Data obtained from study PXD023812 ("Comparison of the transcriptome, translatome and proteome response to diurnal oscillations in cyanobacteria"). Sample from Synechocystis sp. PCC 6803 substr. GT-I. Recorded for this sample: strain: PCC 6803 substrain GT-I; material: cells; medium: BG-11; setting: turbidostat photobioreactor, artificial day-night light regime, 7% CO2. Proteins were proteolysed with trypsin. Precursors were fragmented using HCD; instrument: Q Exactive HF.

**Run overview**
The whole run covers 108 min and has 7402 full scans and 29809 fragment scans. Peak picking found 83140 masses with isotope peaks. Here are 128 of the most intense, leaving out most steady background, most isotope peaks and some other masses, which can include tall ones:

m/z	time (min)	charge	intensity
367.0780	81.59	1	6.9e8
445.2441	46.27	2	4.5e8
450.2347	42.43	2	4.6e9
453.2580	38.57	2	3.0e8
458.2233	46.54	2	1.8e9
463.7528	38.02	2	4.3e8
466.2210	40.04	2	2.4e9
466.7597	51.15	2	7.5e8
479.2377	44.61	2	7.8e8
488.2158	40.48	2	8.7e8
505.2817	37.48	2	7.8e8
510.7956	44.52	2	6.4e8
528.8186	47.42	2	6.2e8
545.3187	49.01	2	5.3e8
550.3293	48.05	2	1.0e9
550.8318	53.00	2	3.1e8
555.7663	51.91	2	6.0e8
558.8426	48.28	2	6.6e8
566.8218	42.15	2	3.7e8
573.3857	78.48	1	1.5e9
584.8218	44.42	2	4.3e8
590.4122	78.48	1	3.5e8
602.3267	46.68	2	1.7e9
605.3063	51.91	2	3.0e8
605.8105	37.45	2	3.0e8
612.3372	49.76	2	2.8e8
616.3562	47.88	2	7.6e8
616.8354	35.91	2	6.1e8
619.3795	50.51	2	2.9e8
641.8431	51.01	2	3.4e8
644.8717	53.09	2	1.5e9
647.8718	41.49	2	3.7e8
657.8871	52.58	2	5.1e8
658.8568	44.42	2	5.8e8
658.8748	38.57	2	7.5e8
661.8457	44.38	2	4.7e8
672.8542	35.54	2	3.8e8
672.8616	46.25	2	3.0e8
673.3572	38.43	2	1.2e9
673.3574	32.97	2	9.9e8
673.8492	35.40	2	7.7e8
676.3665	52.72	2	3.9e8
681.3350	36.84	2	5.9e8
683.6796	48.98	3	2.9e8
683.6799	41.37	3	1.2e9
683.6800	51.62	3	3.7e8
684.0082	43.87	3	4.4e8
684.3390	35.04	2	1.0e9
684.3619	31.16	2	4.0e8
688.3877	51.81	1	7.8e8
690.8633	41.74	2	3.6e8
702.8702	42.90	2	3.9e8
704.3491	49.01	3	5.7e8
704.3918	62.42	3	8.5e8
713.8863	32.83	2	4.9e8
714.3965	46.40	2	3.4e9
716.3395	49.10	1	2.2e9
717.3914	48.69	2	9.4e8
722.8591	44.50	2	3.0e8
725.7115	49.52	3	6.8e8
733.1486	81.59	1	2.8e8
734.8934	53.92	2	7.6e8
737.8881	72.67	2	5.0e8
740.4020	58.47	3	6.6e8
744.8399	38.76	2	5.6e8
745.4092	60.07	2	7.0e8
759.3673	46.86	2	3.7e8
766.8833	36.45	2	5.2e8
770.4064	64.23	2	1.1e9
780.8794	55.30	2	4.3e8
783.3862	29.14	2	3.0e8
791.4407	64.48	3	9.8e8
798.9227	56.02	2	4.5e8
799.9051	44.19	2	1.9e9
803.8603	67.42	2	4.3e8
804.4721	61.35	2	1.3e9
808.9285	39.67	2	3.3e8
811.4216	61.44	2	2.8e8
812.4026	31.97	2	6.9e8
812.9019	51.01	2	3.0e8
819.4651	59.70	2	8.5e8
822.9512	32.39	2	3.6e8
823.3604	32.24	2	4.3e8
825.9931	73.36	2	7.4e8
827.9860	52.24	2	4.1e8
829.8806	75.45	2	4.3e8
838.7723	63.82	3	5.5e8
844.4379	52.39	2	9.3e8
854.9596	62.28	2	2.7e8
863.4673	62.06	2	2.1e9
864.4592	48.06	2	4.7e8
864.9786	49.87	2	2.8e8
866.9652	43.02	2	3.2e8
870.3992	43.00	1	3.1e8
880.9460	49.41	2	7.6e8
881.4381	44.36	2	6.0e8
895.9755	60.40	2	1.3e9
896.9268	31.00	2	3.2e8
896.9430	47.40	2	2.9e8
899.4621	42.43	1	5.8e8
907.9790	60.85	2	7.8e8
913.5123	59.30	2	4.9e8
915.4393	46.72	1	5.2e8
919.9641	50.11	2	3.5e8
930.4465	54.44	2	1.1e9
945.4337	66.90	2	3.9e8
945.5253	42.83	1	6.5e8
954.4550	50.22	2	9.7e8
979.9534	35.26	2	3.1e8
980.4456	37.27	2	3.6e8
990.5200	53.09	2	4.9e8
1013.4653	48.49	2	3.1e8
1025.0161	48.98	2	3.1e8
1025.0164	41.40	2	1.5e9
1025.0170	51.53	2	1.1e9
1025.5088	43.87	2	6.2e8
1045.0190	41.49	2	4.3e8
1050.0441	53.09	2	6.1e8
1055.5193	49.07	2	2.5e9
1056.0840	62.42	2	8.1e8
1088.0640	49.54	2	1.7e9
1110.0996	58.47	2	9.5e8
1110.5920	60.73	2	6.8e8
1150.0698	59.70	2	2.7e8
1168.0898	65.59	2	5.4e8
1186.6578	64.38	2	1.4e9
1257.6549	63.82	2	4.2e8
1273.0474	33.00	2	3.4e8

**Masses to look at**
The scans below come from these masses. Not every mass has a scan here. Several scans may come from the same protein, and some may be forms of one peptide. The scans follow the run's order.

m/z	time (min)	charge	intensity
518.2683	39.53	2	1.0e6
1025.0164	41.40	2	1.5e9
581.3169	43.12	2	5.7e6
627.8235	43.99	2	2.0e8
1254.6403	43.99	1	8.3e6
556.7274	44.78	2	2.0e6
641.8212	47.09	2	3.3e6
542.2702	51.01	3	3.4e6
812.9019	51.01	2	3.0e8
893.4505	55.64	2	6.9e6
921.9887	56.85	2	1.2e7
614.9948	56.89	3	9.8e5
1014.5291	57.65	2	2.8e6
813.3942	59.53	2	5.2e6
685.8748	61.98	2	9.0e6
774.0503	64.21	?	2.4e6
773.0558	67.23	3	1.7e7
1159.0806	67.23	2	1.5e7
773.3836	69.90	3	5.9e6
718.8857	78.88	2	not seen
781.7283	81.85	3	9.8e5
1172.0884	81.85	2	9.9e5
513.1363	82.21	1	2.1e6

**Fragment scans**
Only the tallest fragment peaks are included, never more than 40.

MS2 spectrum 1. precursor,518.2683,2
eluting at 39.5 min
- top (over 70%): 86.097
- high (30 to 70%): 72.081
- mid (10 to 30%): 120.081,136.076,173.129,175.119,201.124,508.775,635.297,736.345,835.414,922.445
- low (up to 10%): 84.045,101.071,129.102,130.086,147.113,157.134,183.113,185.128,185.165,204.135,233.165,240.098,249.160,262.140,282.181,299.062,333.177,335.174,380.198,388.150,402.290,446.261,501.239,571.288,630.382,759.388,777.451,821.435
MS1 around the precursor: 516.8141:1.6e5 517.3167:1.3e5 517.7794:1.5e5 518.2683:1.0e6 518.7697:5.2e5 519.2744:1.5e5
Peak assignments: immonium V 72.081 | immonium L/I 86.097 | y1-H2O 129.102 | y1-NH3 130.086 | y1 147.113 | a2 173.129 | b2-H2O 183.113 | b2 201.124 | y2 204.135 | b3-H2O 282.181 | y3 335.174 | y6 635.297 | y7 736.345 | y8 835.414 | y9 922.445
Possible sequences:
- ISVTGGWMGK	very strong
Protein: Slr1470 protein (slr1470, P74154)

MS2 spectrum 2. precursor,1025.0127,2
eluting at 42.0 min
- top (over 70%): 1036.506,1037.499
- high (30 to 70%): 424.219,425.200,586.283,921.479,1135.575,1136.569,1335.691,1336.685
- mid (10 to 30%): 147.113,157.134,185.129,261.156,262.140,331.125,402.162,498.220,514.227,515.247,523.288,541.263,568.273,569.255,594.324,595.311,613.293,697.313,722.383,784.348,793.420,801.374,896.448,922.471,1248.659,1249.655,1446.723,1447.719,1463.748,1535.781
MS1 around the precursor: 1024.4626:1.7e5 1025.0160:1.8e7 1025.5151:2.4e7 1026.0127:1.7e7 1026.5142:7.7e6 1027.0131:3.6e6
Peak assignments: no assignments
Possible sequences: unassigned

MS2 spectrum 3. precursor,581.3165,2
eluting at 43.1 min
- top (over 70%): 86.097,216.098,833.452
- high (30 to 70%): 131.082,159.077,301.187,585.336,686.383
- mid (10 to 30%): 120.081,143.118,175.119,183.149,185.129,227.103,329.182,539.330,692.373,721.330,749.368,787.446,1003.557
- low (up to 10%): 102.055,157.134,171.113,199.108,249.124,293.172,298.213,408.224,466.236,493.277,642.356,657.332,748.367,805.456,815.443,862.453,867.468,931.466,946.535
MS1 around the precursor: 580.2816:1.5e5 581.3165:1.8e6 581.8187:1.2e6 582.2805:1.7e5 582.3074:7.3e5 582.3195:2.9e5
Peak assignments: immonium L/I 86.097 | immonium F 120.081 | a2 131.082 | int(GL-CO) 143.118 | b2 159.077 | int(GL) 171.113 | y1 175.119 | int(TP) 199.108 | b3 216.098 | int(FT) 249.124 | y5++ 293.172 | a4 301.187 | b4 329.182 | y7-H2O++ 408.224 | y9-H2O++ 493.277 | y5 585.336 | y6 686.383 | y7-H2O 815.443 | y7 833.452 | y8 946.535 | y9 1003.557
Possible sequences:
- SAGLFTPS(+27.99)VVR	strong
Protein: Sll1130 protein (sll1130, P73488)

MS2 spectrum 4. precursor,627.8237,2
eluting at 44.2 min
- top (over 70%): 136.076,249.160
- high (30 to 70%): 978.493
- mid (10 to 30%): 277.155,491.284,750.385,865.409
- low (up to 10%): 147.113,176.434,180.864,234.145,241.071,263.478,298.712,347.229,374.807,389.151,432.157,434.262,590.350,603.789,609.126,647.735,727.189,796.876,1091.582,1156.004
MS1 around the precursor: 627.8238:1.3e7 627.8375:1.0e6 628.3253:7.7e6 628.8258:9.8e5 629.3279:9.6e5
Peak assignments: immonium Y 136.076 | y1 147.113 | y2 234.145 | a2 249.160 | b2 277.155 | y3 347.229 | int(LDC(+57.02)) 389.151 | int(DC(+57.02)VG) 432.157 | y4 434.262 | y5 491.284 | y6 590.350 | y7 750.385 | y8 865.409 | y9 978.493 | y10 1091.582
Possible sequences:
- YILDC(+57.02)VGSLSK	very strong
Protein: Sll1130 protein (sll1130, P73488)

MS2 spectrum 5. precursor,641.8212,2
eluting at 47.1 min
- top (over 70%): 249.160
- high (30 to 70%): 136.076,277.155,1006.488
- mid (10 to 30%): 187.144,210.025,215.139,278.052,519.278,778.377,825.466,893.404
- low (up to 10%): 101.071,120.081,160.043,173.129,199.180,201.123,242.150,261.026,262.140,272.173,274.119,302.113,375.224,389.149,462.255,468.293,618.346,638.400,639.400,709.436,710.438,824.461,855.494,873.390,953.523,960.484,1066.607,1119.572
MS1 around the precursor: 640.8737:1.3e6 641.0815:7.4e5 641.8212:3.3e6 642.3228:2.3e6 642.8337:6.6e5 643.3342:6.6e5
Compared with scan 4, this peptide measures about 27.99 Da heavier. Recurring here: scan 4's b2. Shifted by that mass: that scan's y2 to 262.140, y3 to 375.224, y4 to 462.255, y5 to 519.278, y6 to 618.346.
Peak assignments: immonium Y 136.076 | int(SL-CO) 173.129 | int(SL) 201.123 | a2 249.160 | y2 262.140 | b2 277.155 | y3 375.224 | int(LDC(+57.02)) 389.149 | y4 462.255 | y5 519.278 | y6 618.346 | y7 778.377 | y8 893.404 | y9 1006.488 | y10 1119.572
Possible sequences:
- YILDC(+57.02)VGSLS(+27.99)K	strong
Protein: Sll1130 protein (sll1130, P73488)

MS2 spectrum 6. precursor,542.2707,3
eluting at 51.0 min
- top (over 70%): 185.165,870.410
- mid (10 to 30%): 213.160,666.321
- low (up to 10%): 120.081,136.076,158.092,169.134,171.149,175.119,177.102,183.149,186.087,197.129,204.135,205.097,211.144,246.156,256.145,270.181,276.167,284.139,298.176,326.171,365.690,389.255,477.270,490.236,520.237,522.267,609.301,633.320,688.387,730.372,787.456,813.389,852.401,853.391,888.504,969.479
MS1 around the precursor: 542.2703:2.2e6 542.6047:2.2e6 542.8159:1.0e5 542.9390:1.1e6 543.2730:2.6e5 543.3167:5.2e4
Peak assignments: a2 158.092 | y1 175.119 | b2 186.087 | y2 276.167 | y6++ 365.690 | y4 520.237 | y5 633.320 | y6 730.372
Possible sequences:
- NAPWPLDTPIEDTR	strong
Protein: Sll1130 protein (sll1130, P73488)

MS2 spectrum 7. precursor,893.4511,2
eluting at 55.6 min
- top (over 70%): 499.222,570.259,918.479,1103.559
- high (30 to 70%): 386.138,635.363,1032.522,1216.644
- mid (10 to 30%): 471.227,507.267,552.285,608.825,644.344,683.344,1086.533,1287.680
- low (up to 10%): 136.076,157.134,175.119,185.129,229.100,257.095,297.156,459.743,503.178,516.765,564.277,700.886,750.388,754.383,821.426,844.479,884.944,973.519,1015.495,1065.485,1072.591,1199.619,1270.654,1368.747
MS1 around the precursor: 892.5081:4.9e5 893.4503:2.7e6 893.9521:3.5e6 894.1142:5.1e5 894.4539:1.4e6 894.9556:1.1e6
Peak assignments: int(LA-CO) 157.134 | y1 175.119 | int(LA) 185.129 | a2 229.100 | b2 257.095 | b3 386.138 | y8++ 459.743 | a4 471.227 | b4 499.222 | y4 507.267 | y9++ 516.765 | y10++ 552.285 | b5 570.259 | y11++ 608.825 | y5 635.363 | y12++ 644.344 | b6 683.344 | y13++ 700.886 | y6 750.388 | b7 754.383 | y7 821.426 | parent-NH3++ 884.944 | y8 918.479 | y9-NH3 1015.495 | y9 1032.522 | y10-NH3 1086.533 | y10 1103.559 | y11-NH3 1199.619 | y11 1216.644 | y12-NH3 1270.654 | y12 1287.680
Possible sequences:
- C(+39.99)IELAIANPADKGQFR	moderate
Protein: Sulfolipid biosynthesis protein SqdB (sqdB, P73128), if the peptide is right

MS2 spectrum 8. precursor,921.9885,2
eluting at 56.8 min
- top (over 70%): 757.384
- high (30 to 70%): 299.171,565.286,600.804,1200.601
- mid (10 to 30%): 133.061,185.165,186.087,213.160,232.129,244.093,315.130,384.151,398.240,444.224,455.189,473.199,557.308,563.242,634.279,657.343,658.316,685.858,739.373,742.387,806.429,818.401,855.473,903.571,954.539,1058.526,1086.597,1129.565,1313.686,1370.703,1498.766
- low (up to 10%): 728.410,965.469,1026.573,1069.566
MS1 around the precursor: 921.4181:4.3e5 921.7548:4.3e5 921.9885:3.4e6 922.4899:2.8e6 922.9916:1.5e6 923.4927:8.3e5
Peak assignments: y1 133.061 | int(IV-CO) 185.165 | int(GQ) 186.087 | int(IV) 213.160 | y2 232.129 | b3 244.093 | int(LGQ) 299.171 | b4 315.130 | b5-H2O 384.151 | int(GQIV) 398.240 | int(PGFAA) 444.224 | b6-H2O 455.189 | b6 473.199 | int(PGFAAL) 557.308 | b13++ 565.286 | b14++ 600.804 | b15++ 657.343 | b8 658.316 | b16++ 685.858 | b9-H2O 739.373 | b9 757.384 | b18++ 806.429 | y19-H2O++ 855.473 | b12 1058.526 | y11-NH3 1069.566 | y11 1086.597 | b13 1129.565 | b14 1200.601 | b15 1313.686 | b16 1370.703 | b17 1498.766
Possible sequences:
- DGAASAGKVPGFAALGQIVN	very strong
Protein: UPF0367 protein ssl1972 (ssl1972, P72925)

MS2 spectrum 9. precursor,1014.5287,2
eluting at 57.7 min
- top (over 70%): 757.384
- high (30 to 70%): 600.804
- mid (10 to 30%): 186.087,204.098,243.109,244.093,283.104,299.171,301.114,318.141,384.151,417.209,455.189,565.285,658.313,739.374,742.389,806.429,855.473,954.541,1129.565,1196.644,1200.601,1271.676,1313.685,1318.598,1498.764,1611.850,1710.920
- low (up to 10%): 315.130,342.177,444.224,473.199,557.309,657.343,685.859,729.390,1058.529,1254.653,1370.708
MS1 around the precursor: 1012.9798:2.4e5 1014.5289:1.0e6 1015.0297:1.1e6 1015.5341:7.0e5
Relative to scan 8, this peptide measures about 185.08 Da heavier. Shared peaks include scan 8's b14, b14++, b15, b15++, b16, b16++, b17 and b18++. Shifted by that mass: that scan's y1 to 318.141 (y3 here), y2 to 417.209 (y4 here), y11 to 1271.676 (y13 here).
Peak assignments: y2-H2O 186.087 | y2 204.098 | int(NQ) 243.109 | b3 244.093 | int(LGQ) 299.171 | y3-NH3 301.114 | b4 315.130 | y3 318.141 | int(VNQ) 342.177 | b5-H2O 384.151 | y4 417.209 | int(PGFAA) 444.224 | b6-H2O 455.189 | b6 473.199 | int(PGFAAL) 557.309 | b13++ 565.285 | b14++ 600.804 | b15++ 657.343 | b8 658.313 | b16++ 685.859 | a9 729.390 | b9-H2O 739.374 | b9 757.384 | b18++ 806.429 | b12 1058.529 | b13 1129.565 | b14 1200.601 | y13-NH3 1254.653 | y13 1271.676 | b15 1313.685 | b16 1370.708 | b17 1498.764 | b18 1611.850 | b19 1710.920
Possible sequences:
- DGAASAGKVPGFAALGQIVNQG	very strong
Protein: UPF0367 protein ssl1972 (ssl1972, P72925)

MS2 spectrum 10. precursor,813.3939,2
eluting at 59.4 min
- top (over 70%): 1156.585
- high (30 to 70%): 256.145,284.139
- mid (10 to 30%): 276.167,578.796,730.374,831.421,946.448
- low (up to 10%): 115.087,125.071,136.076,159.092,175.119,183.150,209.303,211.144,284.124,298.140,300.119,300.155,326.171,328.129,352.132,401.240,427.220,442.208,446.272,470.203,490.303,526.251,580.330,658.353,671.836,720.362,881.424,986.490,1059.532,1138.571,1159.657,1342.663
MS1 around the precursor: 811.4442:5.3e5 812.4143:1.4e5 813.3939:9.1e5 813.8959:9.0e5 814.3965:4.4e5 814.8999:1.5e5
Against scan 6, this peptide measures about 0.98 Da heavier. The peaks in common include that scan's y1, y2 and y6.
Peak assignments: immonium W 159.092 | y1 175.119 | int(PL-CO) 183.150 | int(PL) 211.144 | int(PW-CO) 256.145 | y2 276.167 | b3 284.124 | int(PW) 284.139 | int(PLD) 326.171 | int(PLDT) 427.220 | a4 442.208 | b4 470.203 | y10++ 578.796 | y11++ 671.836 | y12++ 720.362 | y6 730.374 | y7 831.421 | y8 946.448 | y9 1059.532 | y10-H2O 1138.571 | y10 1156.585 | y11 1342.663
Possible sequences:
- N(+0.98)APWPLDTPIEDTR	very strong
Protein: Sll1130 protein (sll1130, P73488)

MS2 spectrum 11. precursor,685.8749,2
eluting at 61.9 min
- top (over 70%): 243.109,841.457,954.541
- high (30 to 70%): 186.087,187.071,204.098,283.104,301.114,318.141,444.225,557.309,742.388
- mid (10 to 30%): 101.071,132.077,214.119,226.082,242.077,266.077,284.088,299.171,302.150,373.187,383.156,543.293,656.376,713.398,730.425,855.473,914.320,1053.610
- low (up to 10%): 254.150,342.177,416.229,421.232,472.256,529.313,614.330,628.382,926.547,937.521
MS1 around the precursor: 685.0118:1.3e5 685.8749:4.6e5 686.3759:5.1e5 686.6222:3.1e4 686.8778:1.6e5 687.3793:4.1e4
Relative to scan 9, the neutral mass is about 657.31 Da lighter. Shared peaks include scan 9's y2 and y3. Shifted by that mass: that scan's b13 to 472.256 (b5 here), b14 to 543.293 (b6 here), b15 to 656.376 (b7 here), b16 to 713.398 (b8 here), b17 to 841.457 (b9 here).
Peak assignments: immonium Q 101.071 | y2-H2O 186.087 | y2-NH3 187.071 | y2 204.098 | int(VN) 214.119 | int(NQ) 243.109 | b3 254.150 | int(LGQ) 299.171 | y3-NH3 301.114 | int(PGF) 302.150 | y3 318.141 | int(VNQ) 342.177 | int(PGFA) 373.187 | int(PGFAA) 444.225 | b5 472.256 | b6 543.293 | int(PGFAAL) 557.309 | a7 628.382 | b7 656.376 | b8 713.398 | b9 841.457 | a10 926.547 | b10-NH3 937.521 | b10 954.541 | b11 1053.610
Possible sequences:
- VPGFAALGQIVNQG	very strong
Protein: UPF0367 protein ssl1972 (ssl1972, P72925)

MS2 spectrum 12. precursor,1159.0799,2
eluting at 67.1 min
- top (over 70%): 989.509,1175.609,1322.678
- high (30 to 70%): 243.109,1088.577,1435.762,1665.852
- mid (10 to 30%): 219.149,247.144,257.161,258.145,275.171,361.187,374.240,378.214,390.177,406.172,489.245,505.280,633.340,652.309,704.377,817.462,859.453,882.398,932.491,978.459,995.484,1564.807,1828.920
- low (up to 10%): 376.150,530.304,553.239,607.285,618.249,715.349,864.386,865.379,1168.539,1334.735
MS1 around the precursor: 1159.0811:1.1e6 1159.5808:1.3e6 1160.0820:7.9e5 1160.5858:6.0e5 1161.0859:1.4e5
Peak assignments: a2 219.149 | int(NQ) 243.109 | b2 247.144 | y2-H2O 257.161 | y2-NH3 258.145 | y2 275.171 | b3 361.187 | y3 374.240 | int(FNQ) 390.177 | int(NQY) 406.172 | b4 489.245 | y4 505.280 | int(FNQY) 553.239 | y5 633.340 | b5 652.309 | y6 704.377 | y7 817.462 | b7-H2O 864.386 | b7-NH3 865.379 | b7 882.398 | y8 932.491 | b8-NH3 978.459 | y9 989.509 | b8 995.484 | y10 1088.577 | y11 1175.609 | y12 1322.678 | y13 1435.762 | y14 1564.807 | y15 1665.852 | y16 1828.920
Possible sequences:
- VFNQYTELFSVGDLAQMVQK	very strong
Protein: Sulfolipid biosynthesis protein SqdB (sqdB, P73128)

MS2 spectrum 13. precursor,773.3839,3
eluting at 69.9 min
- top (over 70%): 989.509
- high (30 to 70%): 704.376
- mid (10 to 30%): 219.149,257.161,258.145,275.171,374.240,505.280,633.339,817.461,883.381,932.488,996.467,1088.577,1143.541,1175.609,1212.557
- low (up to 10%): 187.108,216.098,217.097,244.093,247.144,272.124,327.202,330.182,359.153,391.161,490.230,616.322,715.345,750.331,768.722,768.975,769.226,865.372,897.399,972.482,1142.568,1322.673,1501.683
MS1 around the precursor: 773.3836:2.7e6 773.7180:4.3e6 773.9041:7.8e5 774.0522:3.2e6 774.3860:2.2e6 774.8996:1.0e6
Relative to scan 12, this peptide measures about 0.98 Da heavier. Shared peaks include that scan's y5, y6, y7, y8, y9, y10, y11 and y12. Shifted by that mass: that scan's b4 to 490.230, b7 to 883.381, b8 to 996.467.
Peak assignments: int(SV) 187.108 | int(N(+0.98)Q-CO) 216.098 | a2 219.149 | int(N(+0.98)Q) 244.093 | b2 247.144 | y2-H2O 257.161 | y2-NH3 258.145 | int(VGD) 272.124 | y2 275.171 | int(SVGD) 359.153 | y3 374.240 | int(FN(+0.98)Q) 391.161 | b4 490.230 | y4 505.280 | y5 633.339 | y6 704.376 | y7 817.461 | b7-H2O 865.372 | b7 883.381 | y8 932.488 | y9-NH3 972.482 | y9 989.509 | b8 996.467 | y10 1088.577 | b9 1143.541 | y11 1175.609 | b10-H2O 1212.557 | y12 1322.673 | b13 1501.683
Possible sequences:
- VFN(+0.98)QYTELFSVGDLAQMVQK	moderate
- VFNQ(+0.98)YTELFSVGDLAQMVQK	very weak
Localization is not certain.
Protein: Sulfolipid biosynthesis protein SqdB (sqdB, P73128)

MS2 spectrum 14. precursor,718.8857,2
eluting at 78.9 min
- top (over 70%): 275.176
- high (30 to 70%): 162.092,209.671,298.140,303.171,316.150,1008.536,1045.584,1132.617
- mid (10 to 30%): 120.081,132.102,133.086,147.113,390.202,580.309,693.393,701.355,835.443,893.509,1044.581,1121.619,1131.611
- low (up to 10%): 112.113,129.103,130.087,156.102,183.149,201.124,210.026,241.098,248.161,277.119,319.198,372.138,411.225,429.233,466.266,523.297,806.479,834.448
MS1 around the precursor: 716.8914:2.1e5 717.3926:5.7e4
Peak assignments: immonium F 120.081 | y1-H2O 129.103 | y1-NH3 130.087 | y1 147.113 | y2 248.161 | b3-H2O 298.140 | b3 316.150 | y3 319.198 | b4-H2O 411.225 | b4 429.233 | y4 466.266 | y5 580.309 | y6 693.393 | y7 806.479 | y8 893.509 | y9 1008.536 | y10 1121.619
Possible sequences:
- DSLLDSLLNFATK	very strong
Protein: Sulfolipid biosynthesis protein SqdB (sqdB, P73128)

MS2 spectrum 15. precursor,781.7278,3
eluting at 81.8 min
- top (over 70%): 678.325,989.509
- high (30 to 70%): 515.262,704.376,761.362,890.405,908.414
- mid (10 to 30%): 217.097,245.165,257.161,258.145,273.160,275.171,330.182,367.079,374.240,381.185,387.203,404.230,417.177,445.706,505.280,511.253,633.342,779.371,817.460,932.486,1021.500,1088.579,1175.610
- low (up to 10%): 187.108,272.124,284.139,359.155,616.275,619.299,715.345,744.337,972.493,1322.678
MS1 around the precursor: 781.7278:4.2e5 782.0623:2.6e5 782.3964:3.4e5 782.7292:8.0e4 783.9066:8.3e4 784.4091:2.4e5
Compared with scan 12, this peptide measures about 26.02 Da heavier. Recurring here: scan 12's y5, y6, y7, y8, y9, y10, y11 and y12. Moved by the same mass: that scan's b2 to 273.160, b3 to 387.203, b4 to 515.262, b5 to 678.325, b7 to 908.414.
Peak assignments: int(SV) 187.108 | a2 245.165 | y2-H2O 257.161 | y2-NH3 258.145 | int(VGD) 272.124 | b2 273.160 | y2 275.171 | int(SVGD) 359.155 | y3 374.240 | b3 387.203 | y4 505.280 | b4 515.262 | y5 633.342 | b5 678.325 | y6 704.376 | b6-H2O 761.362 | b6 779.371 | y7 817.460 | b7-H2O 890.405 | b7 908.414 | y8 932.486 | y9 989.509 | b8 1021.500 | y10 1088.579 | y11 1175.610 | y12 1322.678
Possible sequences:
- (+26.02)-VFNQYTELFSVGDLAQMVQK	strong
Protein: Sulfolipid biosynthesis protein SqdB (sqdB, P73128)

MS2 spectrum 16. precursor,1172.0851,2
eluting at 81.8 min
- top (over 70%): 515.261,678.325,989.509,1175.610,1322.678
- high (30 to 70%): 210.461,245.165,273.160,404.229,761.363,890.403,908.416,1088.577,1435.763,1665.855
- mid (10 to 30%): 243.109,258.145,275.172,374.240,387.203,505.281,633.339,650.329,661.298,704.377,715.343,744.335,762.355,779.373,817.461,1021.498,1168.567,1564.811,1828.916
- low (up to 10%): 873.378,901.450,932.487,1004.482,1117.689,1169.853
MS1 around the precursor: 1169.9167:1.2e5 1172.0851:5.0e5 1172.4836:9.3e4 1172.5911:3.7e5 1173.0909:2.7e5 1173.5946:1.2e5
Same neutral mass as scan 15, at another charge and at about the same time. Recurring here: that scan's y5, y6, y7, y8, y9, y10, y11 and y12.
Peak assignments: int(NQ) 243.109 | a2 245.165 | y2-NH3 258.145 | b2 273.160 | y2 275.172 | y3 374.240 | b3 387.203 | y4 505.281 | b4 515.261 | y5 633.339 | a5 650.329 | b5-NH3 661.298 | b5 678.325 | y6 704.377 | b6-H2O 761.363 | b6 779.373 | y7 817.461 | b7-H2O 890.403 | b7 908.416 | y8 932.487 | y9 989.509 | b8-NH3 1004.482 | b8 1021.498 | y10 1088.577 | b9 1168.567 | y11 1175.610 | y12 1322.678 | y13 1435.763 | y14 1564.811 | y15 1665.855 | y16 1828.916
Possible sequences:
- (+26.02)-VFNQYTELFSVGDLAQMVQK	moderate
Protein: Sulfolipid biosynthesis protein SqdB (sqdB, P73128), if the peptide is right

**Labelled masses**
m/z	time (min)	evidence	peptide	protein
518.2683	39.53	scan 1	ISVTGGWMGK	Slr1470 protein (P74154)
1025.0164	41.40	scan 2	unknown	-
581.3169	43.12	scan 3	SAGLFTPS(+27.99)VVR	Sll1130 protein (P73488)
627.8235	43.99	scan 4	YILDC(+57.02)VGSLSK	Sll1130 protein (P73488)
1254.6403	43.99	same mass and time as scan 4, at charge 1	YILDC(+57.02)VGSLSK	Sll1130 protein (P73488)
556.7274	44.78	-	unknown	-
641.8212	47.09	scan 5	YILDC(+57.02)VGSLS(+27.99)K	Sll1130 protein (P73488)
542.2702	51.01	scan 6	NAPWPLDTPIEDTR	Sll1130 protein (P73488)
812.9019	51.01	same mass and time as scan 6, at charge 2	NAPWPLDTPIEDTR	Sll1130 protein (P73488)
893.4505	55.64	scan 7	C(+39.99)IELAIANPADKGQFR (uncertain)	sqdB, if the peptide is right
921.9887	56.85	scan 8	DGAASAGKVPGFAALGQIVN	ssl1972
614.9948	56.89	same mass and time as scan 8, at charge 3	DGAASAGKVPGFAALGQIVN	ssl1972
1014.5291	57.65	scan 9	DGAASAGKVPGFAALGQIVNQG	ssl1972
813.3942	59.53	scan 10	N(+0.98)APWPLDTPIEDTR	Sll1130 protein (P73488)
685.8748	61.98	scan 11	VPGFAALGQIVNQG	ssl1972
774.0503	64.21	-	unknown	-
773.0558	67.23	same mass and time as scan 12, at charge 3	VFNQYTELFSVGDLAQMVQK	sqdB
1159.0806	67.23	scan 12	VFNQYTELFSVGDLAQMVQK	sqdB
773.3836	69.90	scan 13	VFN(+0.98)QYTELFSVGDLAQMVQK (site uncertain)	sqdB
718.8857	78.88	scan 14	DSLLDSLLNFATK	sqdB
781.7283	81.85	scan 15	(+26.02)-VFNQYTELFSVGDLAQMVQK	sqdB
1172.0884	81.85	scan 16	(+26.02)-VFNQYTELFSVGDLAQMVQK (uncertain)	sqdB, if the peptide is right
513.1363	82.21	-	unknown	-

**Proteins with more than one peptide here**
- Scans 3, 4, 5, 6 and 10: 3 peptides of Sll1130 protein (sll1130, P73488). These scans cover residues 54-78 and 88-98 of its 115 residues.
- Scans 8, 9 and 11: 3 peptides of UPF0367 protein ssl1972 (ssl1972, P72925). These scans cover residues 72-93 of its 93 residues.
- Scans 12, 13, 14 and 15: 2 peptides of Sulfolipid biosynthesis protein SqdB (sqdB, P73128). These scans cover residues 289-308 and 353-365 of its 383 residues. Scans 7 and 16 may belong here too.